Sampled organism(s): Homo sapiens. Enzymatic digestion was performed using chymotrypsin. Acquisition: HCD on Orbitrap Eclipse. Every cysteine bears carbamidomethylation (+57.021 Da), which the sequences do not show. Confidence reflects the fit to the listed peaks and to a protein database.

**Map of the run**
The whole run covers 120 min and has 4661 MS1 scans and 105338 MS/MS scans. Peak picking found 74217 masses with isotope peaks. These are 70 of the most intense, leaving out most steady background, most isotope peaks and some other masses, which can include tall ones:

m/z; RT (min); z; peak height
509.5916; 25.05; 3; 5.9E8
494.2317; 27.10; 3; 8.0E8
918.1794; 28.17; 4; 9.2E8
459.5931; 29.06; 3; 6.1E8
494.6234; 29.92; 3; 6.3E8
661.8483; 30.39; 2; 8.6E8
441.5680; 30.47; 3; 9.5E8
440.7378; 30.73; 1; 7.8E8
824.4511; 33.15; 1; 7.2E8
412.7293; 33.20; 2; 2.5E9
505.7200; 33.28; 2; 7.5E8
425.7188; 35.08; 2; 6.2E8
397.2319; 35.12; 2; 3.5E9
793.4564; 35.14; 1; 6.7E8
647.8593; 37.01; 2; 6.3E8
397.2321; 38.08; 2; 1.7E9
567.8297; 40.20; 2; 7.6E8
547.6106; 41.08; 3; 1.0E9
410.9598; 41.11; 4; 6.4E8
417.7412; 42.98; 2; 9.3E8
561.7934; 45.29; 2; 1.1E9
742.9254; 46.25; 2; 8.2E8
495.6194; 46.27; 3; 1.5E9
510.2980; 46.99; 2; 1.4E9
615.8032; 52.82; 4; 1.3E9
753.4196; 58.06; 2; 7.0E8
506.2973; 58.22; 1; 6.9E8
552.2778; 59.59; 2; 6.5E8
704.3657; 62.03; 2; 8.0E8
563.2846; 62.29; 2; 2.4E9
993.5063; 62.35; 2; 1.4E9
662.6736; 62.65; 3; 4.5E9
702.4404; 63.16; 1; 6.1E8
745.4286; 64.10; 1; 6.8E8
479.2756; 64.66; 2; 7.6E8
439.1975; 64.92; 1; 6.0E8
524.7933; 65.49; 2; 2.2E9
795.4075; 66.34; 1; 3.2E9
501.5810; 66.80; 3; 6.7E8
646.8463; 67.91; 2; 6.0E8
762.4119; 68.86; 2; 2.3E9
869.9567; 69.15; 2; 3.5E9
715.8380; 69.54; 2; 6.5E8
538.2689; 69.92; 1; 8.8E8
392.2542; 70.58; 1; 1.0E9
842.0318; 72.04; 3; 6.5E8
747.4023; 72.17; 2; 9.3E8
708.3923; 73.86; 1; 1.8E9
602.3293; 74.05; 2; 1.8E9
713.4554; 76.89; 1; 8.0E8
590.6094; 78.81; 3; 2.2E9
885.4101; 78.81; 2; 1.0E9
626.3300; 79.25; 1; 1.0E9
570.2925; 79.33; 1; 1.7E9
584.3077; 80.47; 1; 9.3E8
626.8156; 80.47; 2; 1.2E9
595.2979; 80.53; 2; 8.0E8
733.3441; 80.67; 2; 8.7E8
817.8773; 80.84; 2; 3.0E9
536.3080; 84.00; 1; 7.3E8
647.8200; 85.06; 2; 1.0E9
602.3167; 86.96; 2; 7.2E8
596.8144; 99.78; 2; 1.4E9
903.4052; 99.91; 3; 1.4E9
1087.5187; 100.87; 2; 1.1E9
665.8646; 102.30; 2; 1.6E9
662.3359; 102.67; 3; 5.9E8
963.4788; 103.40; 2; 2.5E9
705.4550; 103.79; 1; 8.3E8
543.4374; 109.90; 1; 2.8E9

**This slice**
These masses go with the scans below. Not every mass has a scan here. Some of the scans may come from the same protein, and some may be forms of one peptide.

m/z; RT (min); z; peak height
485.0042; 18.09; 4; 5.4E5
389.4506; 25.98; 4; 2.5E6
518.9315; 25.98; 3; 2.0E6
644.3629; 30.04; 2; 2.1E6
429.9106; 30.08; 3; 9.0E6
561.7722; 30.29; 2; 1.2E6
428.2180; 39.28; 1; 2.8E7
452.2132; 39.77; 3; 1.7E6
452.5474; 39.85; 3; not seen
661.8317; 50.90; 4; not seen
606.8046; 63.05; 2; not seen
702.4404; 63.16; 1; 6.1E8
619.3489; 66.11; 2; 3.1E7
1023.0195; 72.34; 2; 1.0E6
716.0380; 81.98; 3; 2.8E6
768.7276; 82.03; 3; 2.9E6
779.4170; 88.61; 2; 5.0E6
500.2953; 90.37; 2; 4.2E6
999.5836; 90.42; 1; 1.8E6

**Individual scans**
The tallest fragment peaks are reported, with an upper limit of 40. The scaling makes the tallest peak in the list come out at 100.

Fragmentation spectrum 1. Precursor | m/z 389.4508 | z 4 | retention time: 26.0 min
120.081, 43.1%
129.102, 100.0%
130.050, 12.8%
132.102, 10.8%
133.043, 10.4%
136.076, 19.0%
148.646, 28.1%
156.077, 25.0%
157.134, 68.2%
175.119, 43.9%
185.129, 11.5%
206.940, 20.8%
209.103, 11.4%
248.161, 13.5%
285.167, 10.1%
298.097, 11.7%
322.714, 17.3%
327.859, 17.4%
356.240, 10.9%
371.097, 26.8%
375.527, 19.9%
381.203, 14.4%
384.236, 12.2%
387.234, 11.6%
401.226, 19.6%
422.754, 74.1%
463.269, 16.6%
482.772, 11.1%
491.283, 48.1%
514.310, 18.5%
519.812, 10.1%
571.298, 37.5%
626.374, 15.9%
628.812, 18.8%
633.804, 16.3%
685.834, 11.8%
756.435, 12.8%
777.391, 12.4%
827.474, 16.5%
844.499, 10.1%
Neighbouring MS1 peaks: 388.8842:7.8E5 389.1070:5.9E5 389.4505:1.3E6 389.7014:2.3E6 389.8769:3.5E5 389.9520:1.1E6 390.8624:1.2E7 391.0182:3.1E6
Proposed peptide: ALNDCHAEIISRR
Estimated confidence: secure
Interpreted peaks:
120.081, 43.1% <none>
129.102, 100.0% <none>
130.050, 12.8% <none>
132.102, 10.8% <none>
133.043, 10.4% <immonium C(cam)>
136.076, 19.0% <none>
148.646, 28.1% <none>
156.077, 25.0% <none>
157.134, 68.2% <a2>
175.119, 43.9% <y1>
185.129, 11.5% <b2>
206.940, 20.8% <none>
209.103, 11.4% <HA internal>
248.161, 13.5% <none>
285.167, 10.1% <none>
298.097, 11.7% <CH internal>
322.714, 17.3% <y5^2>
327.859, 17.4% <y8^3>
356.240, 10.9% <none>
371.097, 26.8% <none>
375.527, 19.9% <none>
381.203, 14.4% <y9^3>
384.236, 12.2% <none>
387.234, 11.6% <y6^2>
401.226, 19.6% <y3-NH3>
422.754, 74.1% <y7^2>
463.269, 16.6% <none>
482.772, 11.1% <y8-NH3^2>
491.283, 48.1% <y8^2>
514.310, 18.5% <y4-NH3>
519.812, 10.1% <none>
571.298, 37.5% <y9^2>
626.374, 15.9% <none>
628.812, 18.8% <y10^2>
633.804, 16.3% <none>
685.834, 11.8% <y11^2>
756.435, 12.8% <y6-NH3>
777.391, 12.4% <none>
827.474, 16.5% <y7-NH3>
844.499, 10.1% <y7>

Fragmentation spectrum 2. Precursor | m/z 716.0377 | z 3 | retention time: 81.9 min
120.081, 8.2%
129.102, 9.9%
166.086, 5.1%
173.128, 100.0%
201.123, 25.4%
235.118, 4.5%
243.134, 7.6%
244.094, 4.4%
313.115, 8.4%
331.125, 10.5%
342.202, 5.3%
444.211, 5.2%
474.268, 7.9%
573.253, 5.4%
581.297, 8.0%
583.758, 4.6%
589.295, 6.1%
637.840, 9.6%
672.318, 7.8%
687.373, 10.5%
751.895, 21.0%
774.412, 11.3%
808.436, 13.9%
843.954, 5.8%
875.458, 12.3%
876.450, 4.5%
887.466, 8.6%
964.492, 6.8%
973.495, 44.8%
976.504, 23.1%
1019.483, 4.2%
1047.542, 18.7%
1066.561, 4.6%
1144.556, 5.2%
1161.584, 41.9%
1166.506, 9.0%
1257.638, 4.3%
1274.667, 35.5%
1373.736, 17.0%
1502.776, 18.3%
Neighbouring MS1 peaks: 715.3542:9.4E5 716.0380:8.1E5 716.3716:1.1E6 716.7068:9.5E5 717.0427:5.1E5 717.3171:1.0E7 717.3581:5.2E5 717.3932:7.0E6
Proposed peptide: TVGDSAIEVINATTGKDELGR
Estimated confidence: secure
Interpreted peaks:
120.081, 8.2% <none>
129.102, 9.9% <none>
166.086, 5.1% <none>
173.128, 100.0% <a2>
201.123, 25.4% <b2>
235.118, 4.5% <none>
243.134, 7.6% <IE internal>
244.094, 4.4% <none>
313.115, 8.4% <none>
331.125, 10.5% <GDSA internal>
342.202, 5.3% <IEV internal>
444.211, 5.2% <none>
474.268, 7.9% <y4>
573.253, 5.4% <none>
581.297, 8.0% <y11^2>
583.758, 4.6% <none>
589.295, 6.1% <y5>
637.840, 9.6% <y12^2>
672.318, 7.8% <none>
687.373, 10.5% <y13^2>
751.895, 21.0% <y14^2>
774.412, 11.3% <y7>
808.436, 13.9% <y15^2>
843.954, 5.8% <y16^2>
875.458, 12.3% <y8>
876.450, 4.5% <none>
887.466, 8.6% <y17^2>
964.492, 6.8% <y19-H2O^2>
973.495, 44.8% <y19^2>
976.504, 23.1% <y9>
1019.483, 4.2% <none>
1047.542, 18.7% <y10>
1066.561, 4.6% <none>
1144.556, 5.2% <y11-NH3>
1161.584, 41.9% <y11>
1166.506, 9.0% <none>
1257.638, 4.3% <y12-NH3>
1274.667, 35.5% <y12>
1373.736, 17.0% <y13>
1502.776, 18.3% <y14>

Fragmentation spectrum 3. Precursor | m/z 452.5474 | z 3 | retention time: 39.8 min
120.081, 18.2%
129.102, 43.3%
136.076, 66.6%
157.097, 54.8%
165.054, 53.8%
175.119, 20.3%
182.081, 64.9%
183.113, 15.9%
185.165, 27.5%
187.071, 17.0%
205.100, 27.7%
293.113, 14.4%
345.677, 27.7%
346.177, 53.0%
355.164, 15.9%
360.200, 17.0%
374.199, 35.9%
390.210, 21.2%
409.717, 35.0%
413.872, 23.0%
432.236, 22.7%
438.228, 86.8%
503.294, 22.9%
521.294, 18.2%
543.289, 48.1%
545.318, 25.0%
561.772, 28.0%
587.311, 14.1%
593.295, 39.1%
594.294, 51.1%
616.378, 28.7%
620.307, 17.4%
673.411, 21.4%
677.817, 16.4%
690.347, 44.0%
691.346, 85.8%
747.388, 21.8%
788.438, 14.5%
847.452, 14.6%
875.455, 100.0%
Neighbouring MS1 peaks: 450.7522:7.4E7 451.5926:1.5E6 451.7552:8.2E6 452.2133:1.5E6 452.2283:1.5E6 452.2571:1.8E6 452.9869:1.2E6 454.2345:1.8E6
Proposed peptide: TMSCSDKIARW isolated at M+1
Estimated confidence: probable
Interpreted peaks:
120.081, 18.2% <none>
129.102, 43.3% <none>
136.076, 66.6% <none>
157.097, 54.8% <none>
165.054, 53.8% <none>
175.119, 20.3% <none>
182.081, 64.9% <none>
183.113, 15.9% <none>
185.165, 27.5% <none>
187.071, 17.0% <none>
205.100, 27.7% <y1>
293.113, 14.4% <none>
345.677, 27.7% <none>
346.177, 53.0% <none>
355.164, 15.9% <none>
360.200, 17.0% <none>
374.199, 35.9% <none>
390.210, 21.2% <none>
409.717, 35.0% <none>
413.872, 23.0% <none>
432.236, 22.7% <y3>
438.228, 86.8% <none>
503.294, 22.9% <none>
521.294, 18.2% <none>
543.289, 48.1% <none>
545.318, 25.0% <y4>
561.772, 28.0% <y9^2>
587.311, 14.1% <none>
593.295, 39.1% <none>
594.294, 51.1% <none>
616.378, 28.7% <none>
620.307, 17.4% <none>
673.411, 21.4% <y5>
677.817, 16.4% <p^2>
690.347, 44.0% <none>
691.346, 85.8% <none>
747.388, 21.8% <none>
788.438, 14.5% <y6>
847.452, 14.6% <none>
875.455, 100.0% <none>

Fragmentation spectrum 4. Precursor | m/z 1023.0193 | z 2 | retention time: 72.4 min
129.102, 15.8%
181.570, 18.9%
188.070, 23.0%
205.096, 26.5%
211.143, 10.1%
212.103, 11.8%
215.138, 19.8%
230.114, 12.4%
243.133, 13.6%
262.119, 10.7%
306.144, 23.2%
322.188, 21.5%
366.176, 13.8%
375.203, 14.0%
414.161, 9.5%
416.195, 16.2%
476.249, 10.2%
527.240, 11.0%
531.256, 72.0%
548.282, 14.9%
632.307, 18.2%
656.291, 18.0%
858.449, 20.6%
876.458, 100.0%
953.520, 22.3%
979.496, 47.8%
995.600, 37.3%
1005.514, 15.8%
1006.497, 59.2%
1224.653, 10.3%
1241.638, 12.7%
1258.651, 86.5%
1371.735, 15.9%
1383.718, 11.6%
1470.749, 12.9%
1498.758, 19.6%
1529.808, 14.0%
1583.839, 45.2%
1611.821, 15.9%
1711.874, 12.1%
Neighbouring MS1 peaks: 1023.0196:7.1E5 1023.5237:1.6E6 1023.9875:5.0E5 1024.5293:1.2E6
Proposed peptide: IESGEGTIPVRSNASIQTW
Estimated confidence: secure
Interpreted peaks:
129.102, 15.8% <none>
181.570, 18.9% <none>
188.070, 23.0% <none>
205.096, 26.5% <y1>
211.143, 10.1% <none>
212.103, 11.8% <none>
215.138, 19.8% <a2>
230.114, 12.4% <none>
243.133, 13.6% <b2>
262.119, 10.7% <none>
306.144, 23.2% <y2>
322.188, 21.5% <none>
366.176, 13.8% <none>
375.203, 14.0% <none>
414.161, 9.5% <none>
416.195, 16.2% <y3-H2O>
476.249, 10.2% <none>
527.240, 11.0% <none>
531.256, 72.0% <none>
548.282, 14.9% <none>
632.307, 18.2% <none>
656.291, 18.0% <b7-H2O>
858.449, 20.6% <y16^2>
876.458, 100.0% <none>
953.520, 22.3% <none>
979.496, 47.8% <none>
995.600, 37.3% <none>
1005.514, 15.8% <none>
1006.497, 59.2% <none>
1224.653, 10.3% <none>
1241.638, 12.7% <y11-NH3>
1258.651, 86.5% <y11>
1371.735, 15.9% <y12>
1383.718, 11.6% <none>
1470.749, 12.9% <a15>
1498.758, 19.6% <b15>
1529.808, 14.0% <y14>
1583.839, 45.2% <a16>
1611.821, 15.9% <b16>
1711.874, 12.1% <none>

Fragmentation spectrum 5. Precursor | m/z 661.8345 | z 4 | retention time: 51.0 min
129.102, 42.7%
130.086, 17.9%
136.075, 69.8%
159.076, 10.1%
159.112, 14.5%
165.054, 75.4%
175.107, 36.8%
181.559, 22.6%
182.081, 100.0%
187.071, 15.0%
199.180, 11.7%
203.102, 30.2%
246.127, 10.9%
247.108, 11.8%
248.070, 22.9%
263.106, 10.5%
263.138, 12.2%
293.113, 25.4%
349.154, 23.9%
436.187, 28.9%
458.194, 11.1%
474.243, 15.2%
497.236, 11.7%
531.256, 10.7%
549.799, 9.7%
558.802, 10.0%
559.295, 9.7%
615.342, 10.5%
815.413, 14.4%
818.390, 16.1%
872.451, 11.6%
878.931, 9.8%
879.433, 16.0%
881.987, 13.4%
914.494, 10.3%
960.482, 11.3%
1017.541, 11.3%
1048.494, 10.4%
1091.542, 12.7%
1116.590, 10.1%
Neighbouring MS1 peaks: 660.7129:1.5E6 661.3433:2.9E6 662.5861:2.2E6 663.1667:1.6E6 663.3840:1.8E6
Proposed peptide: TTGTDVKDAKVISVSTGTKCINGEY
Estimated confidence: probable
Interpreted peaks:
129.102, 42.7% <none>
130.086, 17.9% <none>
136.075, 69.8% <immonium Y>
159.076, 10.1% <TG internal>
159.112, 14.5% <none>
165.054, 75.4% <none>
175.107, 36.8% <a2>
181.559, 22.6% <none>
182.081, 100.0% <y1>
187.071, 15.0% <DA internal>
199.180, 11.7% <none>
203.102, 30.2% <b2>
246.127, 10.9% <none>
247.108, 11.8% <none>
248.070, 22.9% <none>
263.106, 10.5% <none>
263.138, 12.2% <none>
293.113, 25.4% <y2-H2O>
349.154, 23.9% <none>
436.187, 28.9% <none>
458.194, 11.1% <b5-H2O>
474.243, 15.2% <none>
497.236, 11.7% <none>
531.256, 10.7% <none>
549.799, 9.7% <b11-H2O^2>
558.802, 10.0% <b11^2>
559.295, 9.7% <none>
615.342, 10.5% <b12^2>
815.413, 14.4% <none>
818.390, 16.1% <b8>
872.451, 11.6% <b18-H2O^2>
878.931, 9.8% <none>
879.433, 16.0% <none>
881.987, 13.4% <none>
914.494, 10.3% <none>
960.482, 11.3% <none>
1017.541, 11.3% <none>
1048.494, 10.4% <none>
1091.542, 12.7% <none>
1116.590, 10.1% <b11>

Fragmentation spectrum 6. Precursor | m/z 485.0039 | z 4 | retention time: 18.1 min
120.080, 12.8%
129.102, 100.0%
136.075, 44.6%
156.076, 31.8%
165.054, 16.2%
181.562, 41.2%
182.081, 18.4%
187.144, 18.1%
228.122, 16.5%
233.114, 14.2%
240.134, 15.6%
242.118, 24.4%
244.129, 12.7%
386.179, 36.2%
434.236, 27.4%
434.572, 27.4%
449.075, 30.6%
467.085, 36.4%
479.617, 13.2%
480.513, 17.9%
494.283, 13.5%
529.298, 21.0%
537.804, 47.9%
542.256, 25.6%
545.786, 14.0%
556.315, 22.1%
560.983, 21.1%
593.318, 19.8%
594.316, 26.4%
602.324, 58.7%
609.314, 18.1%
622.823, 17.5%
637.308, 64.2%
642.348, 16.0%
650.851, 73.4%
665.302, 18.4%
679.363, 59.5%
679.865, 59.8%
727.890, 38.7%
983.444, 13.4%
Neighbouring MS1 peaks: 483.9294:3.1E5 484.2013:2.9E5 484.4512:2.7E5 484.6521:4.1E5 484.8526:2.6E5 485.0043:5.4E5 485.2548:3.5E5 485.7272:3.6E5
Proposed peptide: DGRGPPGPESQSRAKERL
Estimated confidence: probable
Interpreted peaks:
120.080, 12.8% <none>
129.102, 100.0% <none>
136.075, 44.6% <none>
156.076, 31.8% <b3-H2O^2>
165.054, 16.2% <none>
181.562, 41.2% <none>
182.081, 18.4% <none>
187.144, 18.1% <none>
228.122, 16.5% <none>
233.114, 14.2% <b5-H2O^2>
240.134, 15.6% <none>
242.118, 24.4% <b5^2>
244.129, 12.7% <none>
386.179, 36.2% <b4>
434.236, 27.4% <y11^3>
434.572, 27.4% <y11^3 isotope>
449.075, 30.6% <none>
467.085, 36.4% <none>
479.617, 13.2% <none>
480.513, 17.9% <none>
494.283, 13.5% <y8^2>
529.298, 21.0% <y9-NH3^2>
537.804, 47.9% <y9^2>
542.256, 25.6% <none>
545.786, 14.0% <none>
556.315, 22.1% <none>
560.983, 21.1% <none>
593.318, 19.8% <y10-H2O^2>
594.316, 26.4% <none>
602.324, 58.7% <y10^2>
609.314, 18.1% <a7>
622.823, 17.5% <none>
637.308, 64.2% <b7>
642.348, 16.0% <y11-NH3^2>
650.851, 73.4% <y11^2>
665.302, 18.4% <none>
679.363, 59.5% <y12^2>
679.865, 59.8% <y12^2 isotope>
727.890, 38.7% <y13^2>
983.444, 13.4% <none>

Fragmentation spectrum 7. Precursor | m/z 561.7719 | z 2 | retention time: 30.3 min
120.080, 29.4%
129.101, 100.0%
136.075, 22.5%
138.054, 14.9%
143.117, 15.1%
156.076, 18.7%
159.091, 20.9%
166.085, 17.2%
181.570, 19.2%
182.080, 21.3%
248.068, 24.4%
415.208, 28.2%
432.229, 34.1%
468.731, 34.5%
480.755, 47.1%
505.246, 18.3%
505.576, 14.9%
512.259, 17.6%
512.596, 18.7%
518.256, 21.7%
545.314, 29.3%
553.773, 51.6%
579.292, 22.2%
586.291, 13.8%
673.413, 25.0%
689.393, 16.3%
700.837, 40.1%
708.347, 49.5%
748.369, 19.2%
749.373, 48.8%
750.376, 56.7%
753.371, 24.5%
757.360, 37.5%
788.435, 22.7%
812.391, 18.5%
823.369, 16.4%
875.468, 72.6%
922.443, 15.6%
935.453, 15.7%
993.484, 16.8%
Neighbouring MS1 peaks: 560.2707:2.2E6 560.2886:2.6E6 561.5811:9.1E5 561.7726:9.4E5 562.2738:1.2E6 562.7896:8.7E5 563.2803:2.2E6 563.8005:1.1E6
Proposed peptide: SCSDKIARW
Estimated confidence: secure
Interpreted peaks:
120.080, 29.4% <none>
129.101, 100.0% <none>
136.075, 22.5% <none>
138.054, 14.9% <none>
143.117, 15.1% <none>
156.076, 18.7% <none>
159.091, 20.9% <immonium W>
166.085, 17.2% <none>
181.570, 19.2% <none>
182.080, 21.3% <none>
248.068, 24.4% <b2>
415.208, 28.2% <y3-NH3>
432.229, 34.1% <y3>
468.731, 34.5% <none>
480.755, 47.1% <none>
505.246, 18.3% <none>
505.576, 14.9% <none>
512.259, 17.6% <none>
512.596, 18.7% <none>
518.256, 21.7% <y8^2>
545.314, 29.3% <y4>
553.773, 51.6% <none>
579.292, 22.2% <none>
586.291, 13.8% <none>
673.413, 25.0% <y5>
689.393, 16.3% <none>
700.837, 40.1% <none>
708.347, 49.5% <none>
748.369, 19.2% <none>
749.373, 48.8% <none>
750.376, 56.7% <none>
753.371, 24.5% <none>
757.360, 37.5% <none>
788.435, 22.7% <y6>
812.391, 18.5% <none>
823.369, 16.4% <none>
875.468, 72.6% <y7>
922.443, 15.6% <none>
935.453, 15.7% <none>
993.484, 16.8% <none>

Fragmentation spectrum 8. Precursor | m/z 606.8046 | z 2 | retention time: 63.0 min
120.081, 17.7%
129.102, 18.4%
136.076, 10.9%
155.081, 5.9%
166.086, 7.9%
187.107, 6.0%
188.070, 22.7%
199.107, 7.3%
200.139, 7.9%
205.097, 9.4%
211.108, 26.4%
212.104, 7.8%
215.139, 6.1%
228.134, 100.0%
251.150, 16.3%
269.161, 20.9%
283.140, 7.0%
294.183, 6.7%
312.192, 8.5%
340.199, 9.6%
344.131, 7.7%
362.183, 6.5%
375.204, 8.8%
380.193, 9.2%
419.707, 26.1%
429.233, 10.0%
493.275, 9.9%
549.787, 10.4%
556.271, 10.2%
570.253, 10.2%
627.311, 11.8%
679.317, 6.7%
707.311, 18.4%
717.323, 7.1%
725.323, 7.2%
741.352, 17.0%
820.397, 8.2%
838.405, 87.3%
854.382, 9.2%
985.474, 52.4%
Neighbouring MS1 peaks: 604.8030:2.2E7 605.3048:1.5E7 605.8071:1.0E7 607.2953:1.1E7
Proposed peptide: VQFPNASEAHL
Estimated confidence: secure
Interpreted peaks:
120.081, 17.7% <immonium F>
129.102, 18.4% <none>
136.076, 10.9% <none>
155.081, 5.9% <none>
166.086, 7.9% <none>
187.107, 6.0% <none>
188.070, 22.7% <none>
199.107, 7.3% <none>
200.139, 7.9% <a2>
205.097, 9.4% <none>
211.108, 26.4% <b2-NH3>
212.104, 7.8% <PN internal>
215.139, 6.1% <none>
228.134, 100.0% <b2>
251.150, 16.3% <y2-H2O>
269.161, 20.9% <y2>
283.140, 7.0% <PNA internal>
294.183, 6.7% <none>
312.192, 8.5% <none>
340.199, 9.6% <y3>
344.131, 7.7% <none>
362.183, 6.5% <none>
375.204, 8.8% <b3>
380.193, 9.2% <none>
419.707, 26.1% <y8^2>
429.233, 10.0% <none>
493.275, 9.9% <none>
549.787, 10.4% <none>
556.271, 10.2% <y5>
570.253, 10.2% <PNASEA internal>
627.311, 11.8% <y6>
679.317, 6.7% <none>
707.311, 18.4% <none>
717.323, 7.1% <none>
725.323, 7.2% <none>
741.352, 17.0% <y7>
820.397, 8.2% <y8-H2O>
838.405, 87.3% <y8>
854.382, 9.2% <none>
985.474, 52.4% <y9>

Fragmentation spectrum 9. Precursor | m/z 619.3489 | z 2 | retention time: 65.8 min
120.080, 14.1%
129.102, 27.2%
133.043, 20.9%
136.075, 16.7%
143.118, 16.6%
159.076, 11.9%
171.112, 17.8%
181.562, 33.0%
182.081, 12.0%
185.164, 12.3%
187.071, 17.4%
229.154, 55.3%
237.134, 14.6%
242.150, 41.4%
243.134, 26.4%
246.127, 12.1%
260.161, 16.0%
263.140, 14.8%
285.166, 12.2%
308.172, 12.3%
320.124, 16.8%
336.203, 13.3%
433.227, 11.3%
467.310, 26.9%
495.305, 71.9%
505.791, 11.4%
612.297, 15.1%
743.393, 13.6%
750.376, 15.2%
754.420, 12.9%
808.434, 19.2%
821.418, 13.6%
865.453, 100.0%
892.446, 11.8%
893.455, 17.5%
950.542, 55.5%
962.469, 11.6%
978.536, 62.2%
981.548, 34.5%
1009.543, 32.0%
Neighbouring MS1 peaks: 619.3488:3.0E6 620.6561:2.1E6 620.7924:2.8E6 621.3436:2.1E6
Proposed peptide: RQPIPSEGLQL
Estimated confidence: secure
Interpreted peaks:
120.080, 14.1% <none>
129.102, 27.2% <none>
133.043, 20.9% <none>
136.075, 16.7% <none>
143.118, 16.6% <none>
159.076, 11.9% <none>
171.112, 17.8% <none>
181.562, 33.0% <none>
182.081, 12.0% <none>
185.164, 12.3% <none>
187.071, 17.4% <none>
229.154, 55.3% <none>
237.134, 14.6% <none>
242.150, 41.4% <y2-H2O>
243.134, 26.4% <y2-NH3>
246.127, 12.1% <none>
260.161, 16.0% <y2>
263.140, 14.8% <none>
285.166, 12.2% <b2>
308.172, 12.3% <none>
320.124, 16.8% <none>
336.203, 13.3% <none>
433.227, 11.3% <b8^2>
467.310, 26.9% <a4>
495.305, 71.9% <b4>
505.791, 11.4% <none>
612.297, 15.1% <PSEGLQ internal>
743.393, 13.6% <y7>
750.376, 15.2% <none>
754.420, 12.9% <none>
808.434, 19.2% <b7>
821.418, 13.6% <none>
865.453, 100.0% <b8>
892.446, 11.8% <none>
893.455, 17.5% <none>
950.542, 55.5% <a9>
962.469, 11.6% <none>
978.536, 62.2% <b9>
981.548, 34.5% <none>
1009.543, 32.0% <none>

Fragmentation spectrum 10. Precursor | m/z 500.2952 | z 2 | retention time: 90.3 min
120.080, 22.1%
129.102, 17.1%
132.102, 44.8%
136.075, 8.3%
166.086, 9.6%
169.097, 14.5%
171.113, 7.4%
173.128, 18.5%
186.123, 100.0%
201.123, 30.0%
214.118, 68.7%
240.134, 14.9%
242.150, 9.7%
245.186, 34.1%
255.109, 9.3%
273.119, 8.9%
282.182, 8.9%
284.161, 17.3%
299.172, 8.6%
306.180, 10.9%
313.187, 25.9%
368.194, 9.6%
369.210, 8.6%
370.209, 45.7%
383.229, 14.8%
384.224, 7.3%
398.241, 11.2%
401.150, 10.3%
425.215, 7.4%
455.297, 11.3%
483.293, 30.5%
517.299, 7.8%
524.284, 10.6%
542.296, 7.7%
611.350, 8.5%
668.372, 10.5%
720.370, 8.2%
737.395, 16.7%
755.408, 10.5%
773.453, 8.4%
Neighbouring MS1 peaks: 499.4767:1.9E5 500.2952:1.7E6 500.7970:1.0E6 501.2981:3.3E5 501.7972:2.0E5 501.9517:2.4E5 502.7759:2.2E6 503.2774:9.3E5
Proposed peptide: NVVGIQGSLL
Estimated confidence: secure
Interpreted peaks:
120.080, 22.1% <none>
129.102, 17.1% <none>
132.102, 44.8% <y1>
136.075, 8.3% <none>
166.086, 9.6% <none>
169.097, 14.5% <none>
171.113, 7.4% <GI internal>
173.128, 18.5% <SL-CO internal>
186.123, 100.0% <a2>
201.123, 30.0% <SL internal>
214.118, 68.7% <b2>
240.134, 14.9% <none>
242.150, 9.7% <IQ internal>
245.186, 34.1% <y2>
255.109, 9.3% <QGS-H2O internal>
273.119, 8.9% <QGS internal>
282.182, 8.9% <none>
284.161, 17.3% <none>
299.172, 8.6% <GIQ internal>
306.180, 10.9% <none>
313.187, 25.9% <b3>
368.194, 9.6% <none>
369.210, 8.6% <none>
370.209, 45.7% <b4>
383.229, 14.8% <none>
384.224, 7.3% <none>
398.241, 11.2% <VGIQ internal>
401.150, 10.3% <none>
425.215, 7.4% <none>
455.297, 11.3% <a5>
483.293, 30.5% <b5>
517.299, 7.8% <y5>
524.284, 10.6% <none>
542.296, 7.7% <none>
611.350, 8.5% <b6>
668.372, 10.5% <b7>
720.370, 8.2% <none>
737.395, 16.7% <b8-H2O>
755.408, 10.5% <b8>
773.453, 8.4% <none>

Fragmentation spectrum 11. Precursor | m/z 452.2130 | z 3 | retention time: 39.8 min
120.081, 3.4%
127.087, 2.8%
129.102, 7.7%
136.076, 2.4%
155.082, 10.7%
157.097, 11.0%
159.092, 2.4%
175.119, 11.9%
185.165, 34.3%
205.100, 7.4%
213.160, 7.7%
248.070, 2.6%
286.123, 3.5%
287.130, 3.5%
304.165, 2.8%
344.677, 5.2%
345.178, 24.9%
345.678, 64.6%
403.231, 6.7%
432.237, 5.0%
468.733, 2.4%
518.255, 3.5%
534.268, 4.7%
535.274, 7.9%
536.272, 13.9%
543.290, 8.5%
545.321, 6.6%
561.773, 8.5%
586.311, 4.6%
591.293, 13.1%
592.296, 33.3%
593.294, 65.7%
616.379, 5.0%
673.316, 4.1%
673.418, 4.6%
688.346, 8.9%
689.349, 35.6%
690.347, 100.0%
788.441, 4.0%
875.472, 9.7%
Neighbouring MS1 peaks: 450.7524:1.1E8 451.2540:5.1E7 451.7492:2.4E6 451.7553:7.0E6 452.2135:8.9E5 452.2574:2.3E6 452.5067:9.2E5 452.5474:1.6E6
Relative to scan 7, the neutral mass is about 232.09 Da heavier. The peaks in common include scan 7's y3, y4, y5, y6, y7 and y8^2.
Proposed peptide: TMSCSDKIARW
Estimated confidence: probable
Interpreted peaks:
120.081, 3.4% <none>
127.087, 2.8% <none>
129.102, 7.7% <none>
136.076, 2.4% <none>
155.082, 10.7% <none>
157.097, 11.0% <none>
159.092, 2.4% <immonium W>
175.119, 11.9% <none>
185.165, 34.3% <none>
205.100, 7.4% <y1>
213.160, 7.7% <none>
248.070, 2.6% <none>
286.123, 3.5% <none>
287.130, 3.5% <none>
304.165, 2.8% <none>
344.677, 5.2% <none>
345.178, 24.9% <none>
345.678, 64.6% <none>
403.231, 6.7% <none>
432.237, 5.0% <y3>
468.733, 2.4% <none>
518.255, 3.5% <y8^2>
534.268, 4.7% <none>
535.274, 7.9% <none>
536.272, 13.9% <none>
543.290, 8.5% <none>
545.321, 6.6% <y4>
561.773, 8.5% <y9^2>
586.311, 4.6% <none>
591.293, 13.1% <none>
592.296, 33.3% <none>
593.294, 65.7% <none>
616.379, 5.0% <none>
673.316, 4.1% <none>
673.418, 4.6% <y5>
688.346, 8.9% <none>
689.349, 35.6% <none>
690.347, 100.0% <none>
788.441, 4.0% <y6>
875.472, 9.7% <y7>

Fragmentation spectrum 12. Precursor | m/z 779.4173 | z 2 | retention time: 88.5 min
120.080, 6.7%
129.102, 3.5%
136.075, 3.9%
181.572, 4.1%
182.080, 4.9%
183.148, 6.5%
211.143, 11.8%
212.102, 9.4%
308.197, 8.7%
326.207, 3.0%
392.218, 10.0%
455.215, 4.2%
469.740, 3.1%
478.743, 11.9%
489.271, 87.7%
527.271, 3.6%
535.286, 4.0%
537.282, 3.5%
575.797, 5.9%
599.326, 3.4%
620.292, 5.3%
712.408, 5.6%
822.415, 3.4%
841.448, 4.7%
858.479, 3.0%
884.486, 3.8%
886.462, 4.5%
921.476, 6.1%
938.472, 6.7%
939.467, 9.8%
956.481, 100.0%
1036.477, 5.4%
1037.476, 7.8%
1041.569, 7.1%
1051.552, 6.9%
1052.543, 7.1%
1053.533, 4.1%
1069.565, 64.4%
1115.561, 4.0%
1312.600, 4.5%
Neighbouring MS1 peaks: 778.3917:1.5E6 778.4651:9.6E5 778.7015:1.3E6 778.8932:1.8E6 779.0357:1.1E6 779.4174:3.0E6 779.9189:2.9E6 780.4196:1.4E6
Proposed peptide: QRISNIEDLPPLY
Estimated confidence: secure
Interpreted peaks:
120.080, 6.7% <none>
129.102, 3.5% <none>
136.075, 3.9% <immonium Y>
181.572, 4.1% <none>
182.080, 4.9% <y1>
183.148, 6.5% <LP-CO internal>
211.143, 11.8% <LP internal>
212.102, 9.4% <none>
308.197, 8.7% <LPP internal>
326.207, 3.0% <none>
392.218, 10.0% <y3>
455.215, 4.2% <EDLP internal>
469.740, 3.1% <b8-H2O^2>
478.743, 11.9% <b8^2>
489.271, 87.7% <y4>
527.271, 3.6% <none>
535.286, 4.0% <b9^2>
537.282, 3.5% <none>
575.797, 5.9% <none>
599.326, 3.4% <b5>
620.292, 5.3% <none>
712.408, 5.6% <b6>
822.415, 3.4% <none>
841.448, 4.7% <b7>
858.479, 3.0% <none>
884.486, 3.8% <none>
886.462, 4.5% <none>
921.476, 6.1% <none>
938.472, 6.7% <b8-H2O>
939.467, 9.8% <none>
956.481, 100.0% <b8>
1036.477, 5.4% <none>
1037.476, 7.8% <none>
1041.569, 7.1% <a9>
1051.552, 6.9% <b9-H2O>
1052.543, 7.1% <b9-NH3>
1053.533, 4.1% <none>
1069.565, 64.4% <b9>
1115.561, 4.0% <none>
1312.600, 4.5% <none>

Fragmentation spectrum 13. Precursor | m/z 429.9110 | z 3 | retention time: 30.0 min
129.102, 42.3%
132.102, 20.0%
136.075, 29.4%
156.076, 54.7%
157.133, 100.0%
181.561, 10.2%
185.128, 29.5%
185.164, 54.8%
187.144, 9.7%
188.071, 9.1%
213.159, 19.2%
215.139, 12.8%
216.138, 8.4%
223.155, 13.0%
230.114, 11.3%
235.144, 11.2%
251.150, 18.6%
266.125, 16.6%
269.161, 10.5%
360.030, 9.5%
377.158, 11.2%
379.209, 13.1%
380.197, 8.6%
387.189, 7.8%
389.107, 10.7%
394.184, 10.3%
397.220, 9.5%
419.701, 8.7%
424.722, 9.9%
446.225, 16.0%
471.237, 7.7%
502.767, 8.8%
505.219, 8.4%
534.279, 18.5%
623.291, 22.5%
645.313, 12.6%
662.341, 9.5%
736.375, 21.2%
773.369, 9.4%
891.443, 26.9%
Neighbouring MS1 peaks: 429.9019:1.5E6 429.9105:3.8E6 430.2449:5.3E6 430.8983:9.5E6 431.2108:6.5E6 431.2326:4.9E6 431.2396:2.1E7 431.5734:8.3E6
Proposed peptide: AIVITQQHQIH
Estimated confidence: secure
Interpreted peaks:
129.102, 42.3% <none>
132.102, 20.0% <none>
136.075, 29.4% <none>
156.076, 54.7% <y1>
157.133, 100.0% <a2>
181.561, 10.2% <none>
185.128, 29.5% <b2>
185.164, 54.8% <IV-CO internal>
187.144, 9.7% <IT-CO internal>
188.071, 9.1% <none>
213.159, 19.2% <IV internal>
215.139, 12.8% <IT internal>
216.138, 8.4% <none>
223.155, 13.0% <none>
230.114, 11.3% <TQ internal>
235.144, 11.2% <none>
251.150, 18.6% <y2-H2O>
266.125, 16.6% <QH internal>
269.161, 10.5% <y2>
360.030, 9.5% <none>
377.158, 11.2% <none>
379.209, 13.1% <y3-H2O>
380.197, 8.6% <y3-NH3>
387.189, 7.8% <y6-NH3^2>
389.107, 10.7% <none>
394.184, 10.3% <QQH internal>
397.220, 9.5% <y3>
419.701, 8.7% <none>
424.722, 9.9% <none>
446.225, 16.0% <y7^2>
471.237, 7.7% <none>
502.767, 8.8% <y8^2>
505.219, 8.4% <none>
534.279, 18.5% <y4>
623.291, 22.5% <none>
645.313, 12.6% <y5-NH3>
662.341, 9.5% <y5>
736.375, 21.2% <none>
773.369, 9.4% <y6-NH3>
891.443, 26.9% <y7>

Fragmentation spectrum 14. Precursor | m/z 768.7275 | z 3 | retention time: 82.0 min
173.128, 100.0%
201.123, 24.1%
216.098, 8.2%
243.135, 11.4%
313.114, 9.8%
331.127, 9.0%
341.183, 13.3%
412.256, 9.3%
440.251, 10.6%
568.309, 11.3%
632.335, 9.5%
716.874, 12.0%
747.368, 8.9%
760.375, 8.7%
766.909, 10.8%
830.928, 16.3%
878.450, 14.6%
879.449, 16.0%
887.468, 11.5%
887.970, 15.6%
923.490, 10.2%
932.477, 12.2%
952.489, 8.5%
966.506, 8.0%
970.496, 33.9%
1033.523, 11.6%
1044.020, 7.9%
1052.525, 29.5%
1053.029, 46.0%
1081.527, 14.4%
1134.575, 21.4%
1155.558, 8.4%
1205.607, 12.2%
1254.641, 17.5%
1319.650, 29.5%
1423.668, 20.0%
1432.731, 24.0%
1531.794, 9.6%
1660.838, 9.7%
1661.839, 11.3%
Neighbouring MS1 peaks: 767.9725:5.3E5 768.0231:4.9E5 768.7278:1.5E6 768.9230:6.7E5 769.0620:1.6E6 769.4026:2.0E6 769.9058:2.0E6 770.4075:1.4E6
Compared with scan 2, the neutral mass is about 158.07 Da heavier. Shared peaks include that scan's b2. Shifted by that mass: scan 2's y4 to 632.335 (y6 here), y5 to 747.368 (y7 here), y7 to 932.477 (y9 here), y8 to 1033.523 (y10 here), y9 to 1134.575 (y11 here).
Proposed peptide: TVGDSAIEVINATTGKDELGRAS
Estimated confidence: secure
Interpreted peaks:
173.128, 100.0% <a2>
201.123, 24.1% <b2>
216.098, 8.2% <none>
243.135, 11.4% <IE internal>
313.114, 9.8% <none>
331.127, 9.0% <GDSA internal>
341.183, 13.3% <none>
412.256, 9.3% <none>
440.251, 10.6% <none>
568.309, 11.3% <none>
632.335, 9.5% <y6>
716.874, 12.0% <y14^2>
747.368, 8.9% <y7>
760.375, 8.7% <none>
766.909, 10.8% <none>
830.928, 16.3% <y16^2>
878.450, 14.6% <y17-H2O^2>
879.449, 16.0% <none>
887.468, 11.5% <y17^2>
887.970, 15.6% <y17^2 isotope>
923.490, 10.2% <none>
932.477, 12.2% <y9>
952.489, 8.5% <none>
966.506, 8.0% <y19^2>
970.496, 33.9% <none>
1033.523, 11.6% <y10>
1044.020, 7.9% <y21-NH3^2>
1052.525, 29.5% <y21^2>
1053.029, 46.0% <y21^2 isotope>
1081.527, 14.4% <none>
1134.575, 21.4% <y11>
1155.558, 8.4% <none>
1205.607, 12.2% <y12>
1254.641, 17.5% <none>
1319.650, 29.5% <y13>
1423.668, 20.0% <none>
1432.731, 24.0% <y14>
1531.794, 9.6% <y15>
1660.838, 9.7% <y16>
1661.839, 11.3% <y16 isotope>

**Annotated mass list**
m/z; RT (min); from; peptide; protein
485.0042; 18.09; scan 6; DGRGPPGPESQSRAKERL; NCOA5
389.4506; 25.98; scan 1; ALNDCHAEIISRR; ADARB1
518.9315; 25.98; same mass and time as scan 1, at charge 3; ALNDCHAEIISRR; ADARB1
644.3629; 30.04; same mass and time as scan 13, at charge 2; AIVITQQHQIH; NCOA5
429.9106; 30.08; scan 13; AIVITQQHQIH; NCOA5
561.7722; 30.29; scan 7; SCSDKIARW; ADARB1
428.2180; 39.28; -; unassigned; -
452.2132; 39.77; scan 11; TMSCSDKIARW; ADARB1
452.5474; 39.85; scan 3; TMSCSDKIARW isolated at M+1; ADARB1
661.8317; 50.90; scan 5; TTGTDVKDAKVISVSTGTKCINGEY; ADARB1
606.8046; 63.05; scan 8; VQFPNASEAHL; ADARB1
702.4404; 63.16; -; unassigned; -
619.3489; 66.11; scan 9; RQPIPSEGLQL; ADARB1
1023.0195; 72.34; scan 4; IESGEGTIPVRSNASIQTW; ADARB1
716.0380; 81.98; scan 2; TVGDSAIEVINATTGKDELGR; ADARB1
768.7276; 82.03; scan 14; TVGDSAIEVINATTGKDELGRAS; ADARB1
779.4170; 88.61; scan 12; QRISNIEDLPPLY; ADARB1
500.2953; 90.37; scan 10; NVVGIQGSLL; ADARB1
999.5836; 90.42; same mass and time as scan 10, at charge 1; NVVGIQGSLL; ADARB1

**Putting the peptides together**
- Scans 1, 2, 3, 4, 5, 7, 8, 9, 10, 11, 12 and 14: 11 peptides of Double-stranded RNA-specific editase 1 (ADARB1, P78563). These scans cover residues 143-153, 307-317, 358-382, 389-401, 524-542, 553-573, 602-614 and 643-665 of its 741 residues.
- Scans 6 and 13: 2 peptides of Nuclear receptor coactivator 5 (NCOA5, Q9HCD5). These scans cover residues 153-170 and 253-263 of its 579 residues.